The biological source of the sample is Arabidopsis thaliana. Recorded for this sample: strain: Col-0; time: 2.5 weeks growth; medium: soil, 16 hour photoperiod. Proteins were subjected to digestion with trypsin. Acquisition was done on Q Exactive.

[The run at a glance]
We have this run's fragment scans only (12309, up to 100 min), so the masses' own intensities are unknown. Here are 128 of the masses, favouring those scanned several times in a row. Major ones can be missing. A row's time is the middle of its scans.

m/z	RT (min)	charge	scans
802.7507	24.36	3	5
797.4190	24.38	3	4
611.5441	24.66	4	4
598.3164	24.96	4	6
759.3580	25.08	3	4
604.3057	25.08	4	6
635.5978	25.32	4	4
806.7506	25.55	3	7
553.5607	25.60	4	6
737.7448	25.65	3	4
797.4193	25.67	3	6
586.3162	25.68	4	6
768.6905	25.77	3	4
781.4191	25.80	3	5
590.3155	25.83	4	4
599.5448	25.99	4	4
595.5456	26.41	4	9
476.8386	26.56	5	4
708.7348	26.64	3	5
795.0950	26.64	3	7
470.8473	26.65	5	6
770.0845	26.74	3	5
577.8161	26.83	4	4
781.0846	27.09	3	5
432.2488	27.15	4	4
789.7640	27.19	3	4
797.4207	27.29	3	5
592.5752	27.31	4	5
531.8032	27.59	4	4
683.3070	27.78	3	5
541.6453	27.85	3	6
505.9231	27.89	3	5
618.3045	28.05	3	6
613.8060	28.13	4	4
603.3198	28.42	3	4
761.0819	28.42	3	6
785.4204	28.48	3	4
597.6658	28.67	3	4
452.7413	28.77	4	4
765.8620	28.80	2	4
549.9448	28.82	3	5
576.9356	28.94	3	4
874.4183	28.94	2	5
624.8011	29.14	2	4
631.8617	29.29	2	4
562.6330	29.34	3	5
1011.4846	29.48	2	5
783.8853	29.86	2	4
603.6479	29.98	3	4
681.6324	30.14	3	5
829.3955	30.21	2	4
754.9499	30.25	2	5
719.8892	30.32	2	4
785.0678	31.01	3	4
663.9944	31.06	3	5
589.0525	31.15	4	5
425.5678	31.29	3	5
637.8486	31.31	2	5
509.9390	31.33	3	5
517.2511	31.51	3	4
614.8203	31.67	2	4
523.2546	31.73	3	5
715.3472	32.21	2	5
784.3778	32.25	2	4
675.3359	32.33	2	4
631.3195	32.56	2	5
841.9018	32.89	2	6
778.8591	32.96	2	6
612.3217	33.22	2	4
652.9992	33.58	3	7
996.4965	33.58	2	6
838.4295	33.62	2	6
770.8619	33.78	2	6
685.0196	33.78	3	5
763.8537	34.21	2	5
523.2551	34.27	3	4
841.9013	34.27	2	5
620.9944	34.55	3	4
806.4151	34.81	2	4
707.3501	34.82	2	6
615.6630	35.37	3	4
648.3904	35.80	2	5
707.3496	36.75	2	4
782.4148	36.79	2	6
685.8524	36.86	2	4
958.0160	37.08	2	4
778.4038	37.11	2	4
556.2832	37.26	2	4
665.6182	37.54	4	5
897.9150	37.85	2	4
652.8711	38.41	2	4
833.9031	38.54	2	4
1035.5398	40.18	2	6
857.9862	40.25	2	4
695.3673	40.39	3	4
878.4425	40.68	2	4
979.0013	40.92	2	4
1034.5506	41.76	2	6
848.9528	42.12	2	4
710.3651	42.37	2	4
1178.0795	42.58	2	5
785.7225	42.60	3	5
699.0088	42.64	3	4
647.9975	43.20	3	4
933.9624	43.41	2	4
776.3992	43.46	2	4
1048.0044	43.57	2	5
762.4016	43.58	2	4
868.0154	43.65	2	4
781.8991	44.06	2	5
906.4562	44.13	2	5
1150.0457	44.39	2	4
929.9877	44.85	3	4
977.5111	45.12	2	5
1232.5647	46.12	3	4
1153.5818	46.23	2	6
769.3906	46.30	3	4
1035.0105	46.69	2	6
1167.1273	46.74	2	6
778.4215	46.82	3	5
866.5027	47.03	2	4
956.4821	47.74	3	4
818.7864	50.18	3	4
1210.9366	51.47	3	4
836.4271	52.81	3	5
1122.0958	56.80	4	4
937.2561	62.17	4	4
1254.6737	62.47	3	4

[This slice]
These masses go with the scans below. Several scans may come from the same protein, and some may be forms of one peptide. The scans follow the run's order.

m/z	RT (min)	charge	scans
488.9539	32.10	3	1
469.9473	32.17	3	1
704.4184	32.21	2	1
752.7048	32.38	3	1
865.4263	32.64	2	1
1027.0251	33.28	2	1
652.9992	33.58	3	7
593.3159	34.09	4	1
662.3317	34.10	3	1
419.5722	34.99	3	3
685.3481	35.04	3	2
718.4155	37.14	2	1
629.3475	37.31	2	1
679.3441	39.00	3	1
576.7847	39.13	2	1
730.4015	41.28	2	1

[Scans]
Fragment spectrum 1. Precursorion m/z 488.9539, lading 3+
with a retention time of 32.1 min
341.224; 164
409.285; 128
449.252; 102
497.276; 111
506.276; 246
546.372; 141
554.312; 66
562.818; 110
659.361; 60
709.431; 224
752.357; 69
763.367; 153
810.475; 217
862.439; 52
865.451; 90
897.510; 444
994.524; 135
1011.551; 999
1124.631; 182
Suggested sequence: LNLINSTYK[Carbamidomethyl]TLK, probability 65%; LNLINSTYKTLK[Carbamidomethyl], probability 5%
Localization is not certain.
From: ATP synthase subunit b, chloroplastic (atpF, P56759), if the peptide is right
Interpreted peaks (top candidate): b3+ = 341.224 | y7++ = 449.252 | y8-H2O++ = 497.276 | y8++ = 506.276 | y4+ = 546.372 | y9-NH3++ = 554.312 | y9++ = 562.818 | y5+ = 709.431 | y6+ = 810.475 | y7+ = 897.510 | y8-NH3+ = 994.524 | y8+ = 1011.551 | y9+ = 1124.631

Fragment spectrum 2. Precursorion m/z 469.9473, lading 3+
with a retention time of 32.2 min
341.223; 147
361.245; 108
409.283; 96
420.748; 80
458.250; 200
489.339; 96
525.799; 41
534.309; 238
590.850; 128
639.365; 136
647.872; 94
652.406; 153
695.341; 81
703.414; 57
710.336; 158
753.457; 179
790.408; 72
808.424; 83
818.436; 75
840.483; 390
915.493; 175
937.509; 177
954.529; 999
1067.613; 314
Suggested sequence: LNLINSTYKTLK, probability 99%
From: ATP synthase subunit b, chloroplastic (atpF, P56759)
Interpreted peaks: b3+ = 341.223 | y3+ = 361.245 | y7++ = 420.748 | y4+ = 489.339 | y9-NH3++ = 525.799 | y9++ = 534.309 | y10++ = 590.850 | y11-NH3++ = 639.365 | y11++ = 647.872 | y5+ = 652.406 | y6+ = 753.457 | y7+ = 840.483 | y8-NH3+ = 937.509 | y8+ = 954.529 | y9+ = 1067.613

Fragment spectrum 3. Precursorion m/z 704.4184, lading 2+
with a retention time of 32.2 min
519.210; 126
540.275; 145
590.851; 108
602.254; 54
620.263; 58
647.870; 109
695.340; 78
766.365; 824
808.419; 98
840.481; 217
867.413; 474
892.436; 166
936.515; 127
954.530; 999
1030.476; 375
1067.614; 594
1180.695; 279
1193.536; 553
Same neutral mass as scan 2, at another charge and at about the same time. The peaks in common include that scan's y7+, y8+, y9+, y10++ and y11++.
Suggested sequence: LNLINSTYKTLK, probability 90%
From: ATP synthase subunit b, chloroplastic (atpF, P56759)
Interpreted peaks: y10++ = 590.851 | y11++ = 647.870 | y7+ = 840.481 | y8-H2O+ = 936.515 | y8+ = 954.530 | y9+ = 1067.614 | y10+ = 1180.695
Probable second peptide in the scan: LTYYTPEYETK [z=2] - y6+ = 766.365 | y7+ = 867.413 | y8+ = 1030.476 | y9+ = 1193.536

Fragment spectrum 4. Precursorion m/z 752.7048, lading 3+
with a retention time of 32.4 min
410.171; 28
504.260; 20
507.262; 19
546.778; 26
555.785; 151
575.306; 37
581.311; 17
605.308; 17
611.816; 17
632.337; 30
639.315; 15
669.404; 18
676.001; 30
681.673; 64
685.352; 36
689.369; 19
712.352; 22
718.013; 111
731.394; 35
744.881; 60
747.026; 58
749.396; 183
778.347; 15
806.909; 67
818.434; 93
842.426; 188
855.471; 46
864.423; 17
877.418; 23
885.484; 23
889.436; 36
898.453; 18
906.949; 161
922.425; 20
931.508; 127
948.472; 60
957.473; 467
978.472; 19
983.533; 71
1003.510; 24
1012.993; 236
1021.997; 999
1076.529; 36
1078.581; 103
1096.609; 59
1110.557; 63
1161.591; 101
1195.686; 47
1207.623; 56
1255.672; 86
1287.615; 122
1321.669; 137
Suggested sequence: NVETEADKFRVNGYSEIER, probability 90%
From: ATP synthase subunit b, chloroplastic (atpF, P56759)
Interpreted peaks: y10++ = 611.816 | y11++ = 685.352 | p-NH3+++ = 747.026 | y12++ = 749.396 | y13++ = 806.909 | y14++ = 842.426 | y15++ = 906.949 | y16-H2O++ = 948.472 | y16++ = 957.473 | y17-H2O++ = 1012.993 | y17++ = 1021.997

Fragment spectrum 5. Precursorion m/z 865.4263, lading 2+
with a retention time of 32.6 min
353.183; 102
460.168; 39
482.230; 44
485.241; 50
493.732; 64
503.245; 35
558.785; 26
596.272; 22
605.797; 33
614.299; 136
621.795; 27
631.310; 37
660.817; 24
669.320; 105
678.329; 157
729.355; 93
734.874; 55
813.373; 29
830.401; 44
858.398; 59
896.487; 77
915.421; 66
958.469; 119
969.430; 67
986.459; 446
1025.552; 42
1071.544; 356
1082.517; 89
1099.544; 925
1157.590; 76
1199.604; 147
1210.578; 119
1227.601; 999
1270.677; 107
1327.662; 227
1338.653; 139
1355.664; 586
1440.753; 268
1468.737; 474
Suggested sequence: NSEELREGAIQQLEN, probability 99%
From: ATP synthase subunit b, chloroplastic (atpF, P56759)
Interpreted peaks: b4+ = 460.168 | y4-H2O+ = 485.241 | b9++ = 493.732 | y4+ = 503.245 | b11-NH3++ = 605.797 | b11++ = 614.299 | y5+ = 631.310 | b12-H2O++ = 669.320 | b12++ = 678.329 | b6+ = 729.355 | b13++ = 734.874 | a7+ = 830.401 | b7+ = 858.398 | b8+ = 915.421 | b9-NH3+ = 969.430 | b9+ = 986.459 | a10+ = 1071.544 | b10-NH3+ = 1082.517 | b10+ = 1099.544 | y10+ = 1157.590 | a11+ = 1199.604 | b11-NH3+ = 1210.578 | b11+ = 1227.601 | y11+ = 1270.677 | a12+ = 1327.662 | b12-NH3+ = 1338.653 | b12+ = 1355.664 | a13+ = 1440.753 | b13+ = 1468.737

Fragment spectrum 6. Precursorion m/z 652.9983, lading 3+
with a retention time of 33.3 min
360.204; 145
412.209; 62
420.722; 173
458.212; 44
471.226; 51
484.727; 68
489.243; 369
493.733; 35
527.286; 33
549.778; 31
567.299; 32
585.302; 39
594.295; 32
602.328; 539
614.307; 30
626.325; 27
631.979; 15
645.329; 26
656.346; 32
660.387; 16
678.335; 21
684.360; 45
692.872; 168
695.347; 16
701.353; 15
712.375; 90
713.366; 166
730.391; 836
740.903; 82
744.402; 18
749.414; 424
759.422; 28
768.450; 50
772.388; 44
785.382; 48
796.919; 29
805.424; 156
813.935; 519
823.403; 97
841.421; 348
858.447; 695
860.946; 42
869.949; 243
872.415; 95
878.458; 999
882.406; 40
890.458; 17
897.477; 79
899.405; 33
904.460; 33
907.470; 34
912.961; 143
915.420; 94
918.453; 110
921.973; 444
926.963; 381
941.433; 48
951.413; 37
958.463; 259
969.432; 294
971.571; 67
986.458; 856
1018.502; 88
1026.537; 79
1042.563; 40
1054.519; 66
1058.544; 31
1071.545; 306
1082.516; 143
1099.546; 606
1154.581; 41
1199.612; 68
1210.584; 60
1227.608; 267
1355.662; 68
Relative to scan 5, the neutral mass is about 227.14 Da heavier. Shared peaks include scan 5's b8+, b9+, b9++, b10+, b11+, b11++, b12+ and b12++. Moved by the same mass: that scan's y4+ to 730.391 (y6+ here), y5+ to 858.447 (y7+ here).
Suggested sequence: NSEELREGAIQQLENAR, probability 99%
From: ATP synthase subunit b, chloroplastic (atpF, P56759)
Interpreted peaks: y3+ = 360.204 | y7-H2O++ = 420.722 | b8++ = 458.212 | b9-H2O++ = 484.727 | y4+ = 489.243 | b9++ = 493.733 | y5-NH3+ = 585.302 | y5+ = 602.328 | b11++ = 614.307 | b12++ = 678.335 | y12-NH3++ = 684.360 | y12++ = 692.872 | y6-H2O+ = 712.375 | y6-NH3+ = 713.366 | y6+ = 730.391 | y13-NH3++ = 740.903 | y13++ = 749.414 | y14-NH3++ = 805.424 | y14++ = 813.935 | y7-NH3+ = 841.421 | y7+ = 858.447 | y15-NH3++ = 869.949 | y15++ = 878.458 | y16-H2O++ = 912.961 | b8+ = 915.420 | y16++ = 921.973 | a9+ = 958.463 | b9-NH3+ = 969.432 | b9+ = 986.458 | y9+ = 1042.563 | a10+ = 1071.545 | b10-NH3+ = 1082.516 | b10+ = 1099.546 | a11+ = 1199.612 | b11-NH3+ = 1210.584 | b11+ = 1227.608 | b12+ = 1355.662

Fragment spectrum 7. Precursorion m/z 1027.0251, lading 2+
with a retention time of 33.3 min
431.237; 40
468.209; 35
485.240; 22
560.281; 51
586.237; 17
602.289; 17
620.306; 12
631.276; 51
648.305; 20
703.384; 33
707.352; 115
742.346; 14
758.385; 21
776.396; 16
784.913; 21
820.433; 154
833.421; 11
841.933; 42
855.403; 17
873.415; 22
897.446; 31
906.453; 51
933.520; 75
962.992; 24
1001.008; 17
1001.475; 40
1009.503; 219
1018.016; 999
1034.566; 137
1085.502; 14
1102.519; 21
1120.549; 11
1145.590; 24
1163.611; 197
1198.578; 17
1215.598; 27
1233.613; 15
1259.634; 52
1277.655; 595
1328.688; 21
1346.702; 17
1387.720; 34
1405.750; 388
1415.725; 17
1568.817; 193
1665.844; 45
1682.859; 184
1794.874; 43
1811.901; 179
Suggested sequence: QLENYKNETILFEQQR, probability 99%
From: ATP synthase subunit b, chloroplastic (atpF, P56759)
Interpreted peaks: y3+ = 431.237 | b4-NH3+ = 468.209 | b4+ = 485.240 | y4+ = 560.281 | a5+ = 620.306 | b5-NH3+ = 631.276 | b5+ = 648.305 | y11++ = 703.384 | y5+ = 707.352 | b6-H2O+ = 758.385 | b6+ = 776.396 | y12++ = 784.913 | y6+ = 820.433 | y13-NH3++ = 833.421 | y13++ = 841.933 | b7-NH3+ = 873.415 | y14-H2O++ = 897.446 | y14++ = 906.453 | y7+ = 933.520 | y15++ = 962.992 | b8-H2O+ = 1001.475 | p-H2O++ = 1018.016 | y8+ = 1034.566 | b9-H2O+ = 1102.519 | y9-H2O+ = 1145.590 | y9+ = 1163.611 | b10-H2O+ = 1215.598 | b10+ = 1233.613 | y10-H2O+ = 1259.634 | y10+ = 1277.655 | b11-H2O+ = 1328.688 | b11+ = 1346.702 | y11+ = 1405.750 | y12+ = 1568.817 | y13-NH3+ = 1665.844 | y13+ = 1682.859 | y14-NH3+ = 1794.874 | y14+ = 1811.901

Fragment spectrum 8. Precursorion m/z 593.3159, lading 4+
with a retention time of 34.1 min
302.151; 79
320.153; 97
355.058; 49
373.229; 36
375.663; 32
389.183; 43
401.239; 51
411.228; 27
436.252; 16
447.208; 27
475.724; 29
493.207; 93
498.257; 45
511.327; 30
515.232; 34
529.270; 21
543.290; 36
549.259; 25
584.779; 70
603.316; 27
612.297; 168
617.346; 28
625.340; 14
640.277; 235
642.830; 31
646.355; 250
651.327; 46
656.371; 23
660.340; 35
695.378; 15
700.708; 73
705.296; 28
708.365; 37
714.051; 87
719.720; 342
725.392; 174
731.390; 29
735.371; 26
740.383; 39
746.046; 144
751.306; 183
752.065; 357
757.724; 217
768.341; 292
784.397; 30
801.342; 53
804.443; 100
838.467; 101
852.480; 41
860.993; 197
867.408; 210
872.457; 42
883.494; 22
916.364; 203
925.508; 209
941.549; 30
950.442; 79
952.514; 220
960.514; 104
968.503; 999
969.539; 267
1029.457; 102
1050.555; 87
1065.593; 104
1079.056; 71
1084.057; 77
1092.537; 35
Suggested sequence: VNGYSEIEREKLNLINSTYK, probability 99%
From: ATP synthase subunit b, chloroplastic (atpF, P56759)
Interpreted peaks: y3+ = 411.228 | y4+ = 498.257 | internal EREK = 543.290 | y5+ = 612.297 | y15+++ = 617.346 | y16+++ = 646.355 | y17+++ = 700.708 | y6-NH3+ = 708.365 | y18+++ = 719.720 | y6+ = 725.392 | y19+++ = 757.724 | y13++ = 804.443 | y7+ = 838.467 | y14-NH3++ = 852.480 | y14++ = 860.993 | y15++ = 925.508 | y8+ = 952.514 | y16-NH3++ = 960.514 | y17++ = 1050.555 | y9+ = 1065.593 | y18++ = 1079.056

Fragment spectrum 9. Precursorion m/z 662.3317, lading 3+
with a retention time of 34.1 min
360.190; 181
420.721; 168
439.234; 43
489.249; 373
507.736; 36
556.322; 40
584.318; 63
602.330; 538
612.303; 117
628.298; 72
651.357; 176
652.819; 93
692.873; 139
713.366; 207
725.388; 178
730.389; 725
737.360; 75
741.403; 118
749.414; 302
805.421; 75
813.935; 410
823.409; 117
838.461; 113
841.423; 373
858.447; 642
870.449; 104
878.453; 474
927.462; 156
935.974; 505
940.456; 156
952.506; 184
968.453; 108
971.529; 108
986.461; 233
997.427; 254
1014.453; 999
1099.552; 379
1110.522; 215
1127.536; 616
Against scan 6, this peptide measures about 28.00 Da heavier. Shared peaks include scan 6's y4+, y5+, y6+, y7+, y12++, y13++, y14++ and y15++. Shifted by that mass, divided by the ion's charge: scan 6's b9+ to 1014.453, b9++ to 507.736, b10+ to 1127.536, b11++ to 628.298, y16++ to 935.974.
Suggested sequence: NS[Formyl]EELREGAIQQLENAR, probability 90%
From: ATP synthase subunit b, chloroplastic (atpF, P56759)
Interpreted peaks: y7-H2O++ = 420.721 | y4+ = 489.249 | b9++ = 507.736 | y5-H2O+ = 584.318 | y5+ = 602.330 | b11++ = 628.298 | y12++ = 692.873 | y6-NH3+ = 713.366 | y6+ = 730.389 | y13++ = 749.414 | y14-NH3++ = 805.421 | y14++ = 813.935 | y7-NH3+ = 841.423 | y7+ = 858.447 | y15++ = 878.453 | y16-NH3++ = 927.462 | y16++ = 935.974 | y8+ = 971.529 | a9+ = 986.461 | b9-NH3+ = 997.427 | b9+ = 1014.453 | b10-NH3+ = 1110.522 | b10+ = 1127.536

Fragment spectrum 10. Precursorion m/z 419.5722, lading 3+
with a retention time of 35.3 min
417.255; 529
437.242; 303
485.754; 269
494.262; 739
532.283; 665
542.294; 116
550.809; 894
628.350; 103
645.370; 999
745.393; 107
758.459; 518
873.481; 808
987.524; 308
Suggested sequence: GVLNDLLDNRK, probability 99%
From: ATP synthase subunit b, chloroplastic (atpF, P56759)
Interpreted peaks: y3+ = 417.255 | y7++ = 437.242 | y8-NH3++ = 485.754 | y8++ = 494.262 | y4+ = 532.283 | y9-NH3++ = 542.294 | y9++ = 550.809 | y5-NH3+ = 628.350 | y5+ = 645.370 | y6+ = 758.459 | y7+ = 873.481 | y8+ = 987.524

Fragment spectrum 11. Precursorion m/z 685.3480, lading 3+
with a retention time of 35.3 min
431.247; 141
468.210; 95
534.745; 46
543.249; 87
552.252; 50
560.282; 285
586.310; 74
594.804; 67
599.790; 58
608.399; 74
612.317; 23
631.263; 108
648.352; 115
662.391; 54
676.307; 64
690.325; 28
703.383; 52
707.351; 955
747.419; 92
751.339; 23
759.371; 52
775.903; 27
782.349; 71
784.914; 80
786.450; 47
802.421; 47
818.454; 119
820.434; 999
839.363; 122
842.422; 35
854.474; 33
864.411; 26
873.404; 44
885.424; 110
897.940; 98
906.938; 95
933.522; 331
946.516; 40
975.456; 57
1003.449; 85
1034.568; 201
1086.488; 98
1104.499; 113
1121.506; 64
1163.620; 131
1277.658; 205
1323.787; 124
Relative to scan 7, the neutral mass is about 0.99 Da heavier. Recurring here: scan 7's y5+, y6+, y7+, y8+, y9+, y10+, y11++ and y12++. Moved by the same mass, divided by the ion's charge: scan 7's y13++ to 842.422, y14++ to 906.938.
Suggested sequence: QLEN[Deamidated]YKNETILFEQQR, probability 98%
From: ATP synthase subunit b, chloroplastic (atpF, P56759)
Interpreted peaks: y3+ = 431.247 | b4-H2O+ = 468.210 | y4-NH3+ = 543.249 | b9-H2O++ = 552.252 | y4+ = 560.282 | b5-H2O+ = 631.263 | y5-NH3+ = 690.325 | y11++ = 703.383 | y5+ = 707.351 | b6-H2O+ = 759.371 | y12-H2O++ = 775.903 | y12++ = 784.914 | y6-H2O+ = 802.421 | y6+ = 820.434 | y13++ = 842.422 | b7-H2O+ = 873.404 | y14-H2O++ = 897.940 | y14++ = 906.938 | y7+ = 933.522 | b8-NH3+ = 1003.449 | y8+ = 1034.568 | b9-NH3+ = 1104.499 | b9+ = 1121.506 | y9+ = 1163.620 | y10+ = 1277.658

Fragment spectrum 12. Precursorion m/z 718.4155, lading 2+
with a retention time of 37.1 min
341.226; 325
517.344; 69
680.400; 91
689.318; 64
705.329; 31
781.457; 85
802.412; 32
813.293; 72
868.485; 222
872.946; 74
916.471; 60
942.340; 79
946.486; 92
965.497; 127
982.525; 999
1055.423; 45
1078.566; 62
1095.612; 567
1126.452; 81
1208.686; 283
Against scan 3, the neutral mass is about 27.99 Da heavier. Shifted by that mass: scan 3's y7+ to 868.485, y8+ to 982.525, y9+ to 1095.612, y10+ to 1208.686.
Suggested sequence: LNLINSTYK[Formyl]TLK, probability 60%; LNLINSTYKT[Formyl]LK, probability 25%
Localization is not certain.
From: ATP synthase subunit b, chloroplastic (atpF, P56759)
Interpreted peaks (top candidate): b3+ = 341.226 | y4+ = 517.344 | y5+ = 680.400 | y6+ = 781.457 | y7+ = 868.485 | y8-NH3+ = 965.497 | y8+ = 982.525 | y9-NH3+ = 1078.566 | y9+ = 1095.612 | y10+ = 1208.686

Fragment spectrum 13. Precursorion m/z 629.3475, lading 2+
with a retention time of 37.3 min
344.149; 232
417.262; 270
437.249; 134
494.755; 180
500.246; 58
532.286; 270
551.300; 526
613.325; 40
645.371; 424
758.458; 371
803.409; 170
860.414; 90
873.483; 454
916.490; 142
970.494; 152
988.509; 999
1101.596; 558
Relative to scan 10, this peptide measures about 0.99 Da heavier. The peaks in common include that scan's y3+, y4+, y5+, y6+, y7+ and y7++. Shifted by that mass, divided by the ion's charge: that scan's y8+ to 988.509, y8++ to 494.755, y9++ to 551.300.
Suggested sequence: GVLN[Deamidated]DLLDNRK, probability 99%
From: ATP synthase subunit b, chloroplastic (atpF, P56759)
Interpreted peaks: internal LN[Deamidated]D = 344.149 | y3+ = 417.262 | y7++ = 437.249 | y8++ = 494.755 | y4+ = 532.286 | y9++ = 551.300 | b6+ = 613.325 | y5+ = 645.371 | y6+ = 758.458 | y7+ = 873.483 | y8-H2O+ = 970.494 | y8+ = 988.509 | y9+ = 1101.596

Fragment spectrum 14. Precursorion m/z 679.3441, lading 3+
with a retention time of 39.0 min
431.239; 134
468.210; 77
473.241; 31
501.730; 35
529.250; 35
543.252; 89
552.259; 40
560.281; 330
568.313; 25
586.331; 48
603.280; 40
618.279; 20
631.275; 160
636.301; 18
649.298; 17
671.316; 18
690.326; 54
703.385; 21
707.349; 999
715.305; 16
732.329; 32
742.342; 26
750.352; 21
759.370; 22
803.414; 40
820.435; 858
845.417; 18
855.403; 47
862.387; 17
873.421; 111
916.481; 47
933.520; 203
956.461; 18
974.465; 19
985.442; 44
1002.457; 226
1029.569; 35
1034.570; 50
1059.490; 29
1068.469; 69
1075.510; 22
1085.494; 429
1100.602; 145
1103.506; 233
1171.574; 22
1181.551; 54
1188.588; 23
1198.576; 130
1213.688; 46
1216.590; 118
Compared with scan 7, the neutral mass is about 17.03 Da lighter. Shared peaks include that scan's y3+, y4+, y5+, y6+, y7+, y8+ and y11++. Shifted by that mass: that scan's b4+ to 468.210, b5+ to 631.275, b6+ to 759.370, b10+ to 1216.590.
Suggested sequence: [Gln->pyro-Glu]-QLENYKNETILFEQQR, probability 99%
From: ATP synthase subunit b, chloroplastic (atpF, P56759)
Interpreted peaks: y3+ = 431.239 | b4+ = 468.210 | internal KNET = 473.241 | b8++ = 501.730 | y4-NH3+ = 543.252 | b9++ = 552.259 | y4+ = 560.281 | a5+ = 603.280 | b5+ = 631.275 | y5-NH3+ = 690.326 | y11++ = 703.385 | y5+ = 707.349 | b6-NH3+ = 742.342 | b6+ = 759.370 | y6-NH3+ = 803.414 | y6+ = 820.435 | a7+ = 845.417 | b7-H2O+ = 855.403 | b7+ = 873.421 | y7+ = 933.520 | a8+ = 974.465 | b8+ = 1002.457 | y8+ = 1034.570 | a9+ = 1075.510 | b9-H2O+ = 1085.494 | b9+ = 1103.506 | a10+ = 1188.588 | b10-H2O+ = 1198.576 | b10+ = 1216.590

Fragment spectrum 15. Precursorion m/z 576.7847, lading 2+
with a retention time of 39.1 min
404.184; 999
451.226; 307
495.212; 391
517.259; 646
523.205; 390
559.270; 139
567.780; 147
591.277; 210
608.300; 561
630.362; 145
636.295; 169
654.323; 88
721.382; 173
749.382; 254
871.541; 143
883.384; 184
Suggested sequence: GVLNDLLDNR with an aluminium ion in place of three protons (+23.958 Da) (unlocalised), probability 35%
From: ATP synthase subunit b, chloroplastic (atpF, P56759), if the peptide is right
Interpreted peaks: y3+ = 404.184 | a5+ = 495.212 | b5+ = 523.205 | p-H2O++ = 567.780 | a6+ = 608.300 | y5+ = 630.362 | b6+ = 636.295 | a7+ = 721.382 | b7+ = 749.382 | y7+ = 883.384

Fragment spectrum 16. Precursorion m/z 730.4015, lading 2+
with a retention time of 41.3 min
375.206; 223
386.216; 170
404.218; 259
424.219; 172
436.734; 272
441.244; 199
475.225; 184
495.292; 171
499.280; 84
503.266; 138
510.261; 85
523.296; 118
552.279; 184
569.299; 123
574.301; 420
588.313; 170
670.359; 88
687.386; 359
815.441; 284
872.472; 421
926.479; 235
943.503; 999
Suggested sequence: VFQQALQGAIGTLN, probability 95%
From: ATP synthase subunit b, chloroplastic (atpF, P56759)
Interpreted peaks: b3+ = 375.206 | y4+ = 404.218 | b4+ = 503.266 | b5+ = 574.301 | b6-NH3+ = 670.359 | b6+ = 687.386 | b7+ = 815.441 | b8+ = 872.472 | b9-NH3+ = 926.479 | b9+ = 943.503

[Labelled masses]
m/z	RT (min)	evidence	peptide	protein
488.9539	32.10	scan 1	LNLINSTYK[Carbamidomethyl]TLK (uncertain)	atpF, if the peptide is right
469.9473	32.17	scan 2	LNLINSTYKTLK	atpF
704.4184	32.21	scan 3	LNLINSTYKTLK	atpF
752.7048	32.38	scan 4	NVETEADKFRVNGYSEIER	atpF
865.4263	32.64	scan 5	NSEELREGAIQQLEN	atpF
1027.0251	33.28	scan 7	QLENYKNETILFEQQR	atpF
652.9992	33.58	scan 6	NSEELREGAIQQLENAR	atpF
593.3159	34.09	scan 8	VNGYSEIEREKLNLINSTYK	atpF
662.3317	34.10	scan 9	NS[Formyl]EELREGAIQQLENAR	atpF
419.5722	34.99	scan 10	GVLNDLLDNRK	atpF
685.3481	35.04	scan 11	QLEN[Deamidated]YKNETILFEQQR	atpF
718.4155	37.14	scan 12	LNLINSTYK[Formyl]TLK (site uncertain)	atpF
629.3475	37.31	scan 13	GVLN[Deamidated]DLLDNRK	atpF
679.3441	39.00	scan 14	[Gln->pyro-Glu]-QLENYKNETILFEQQR	atpF
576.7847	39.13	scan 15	GVLNDLLDNR with an aluminium ion in place of three protons (+23.958 Da) (unlocalised) (only a guess)	atpF, if the peptide is right
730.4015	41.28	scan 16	VFQQALQGAIGTLN	atpF

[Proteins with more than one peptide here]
- Scans 2, 3, 4, 5, 6, 7, 8, 9, 10, 11, 12, 13, 14 and 16: 8 peptides of ATP synthase subunit b, chloroplastic (atpF, P56759). These scans cover residues 47-57, 66-82, 87-135 and 144-157 of its 184 residues. Scans 1 and 15 may belong here too.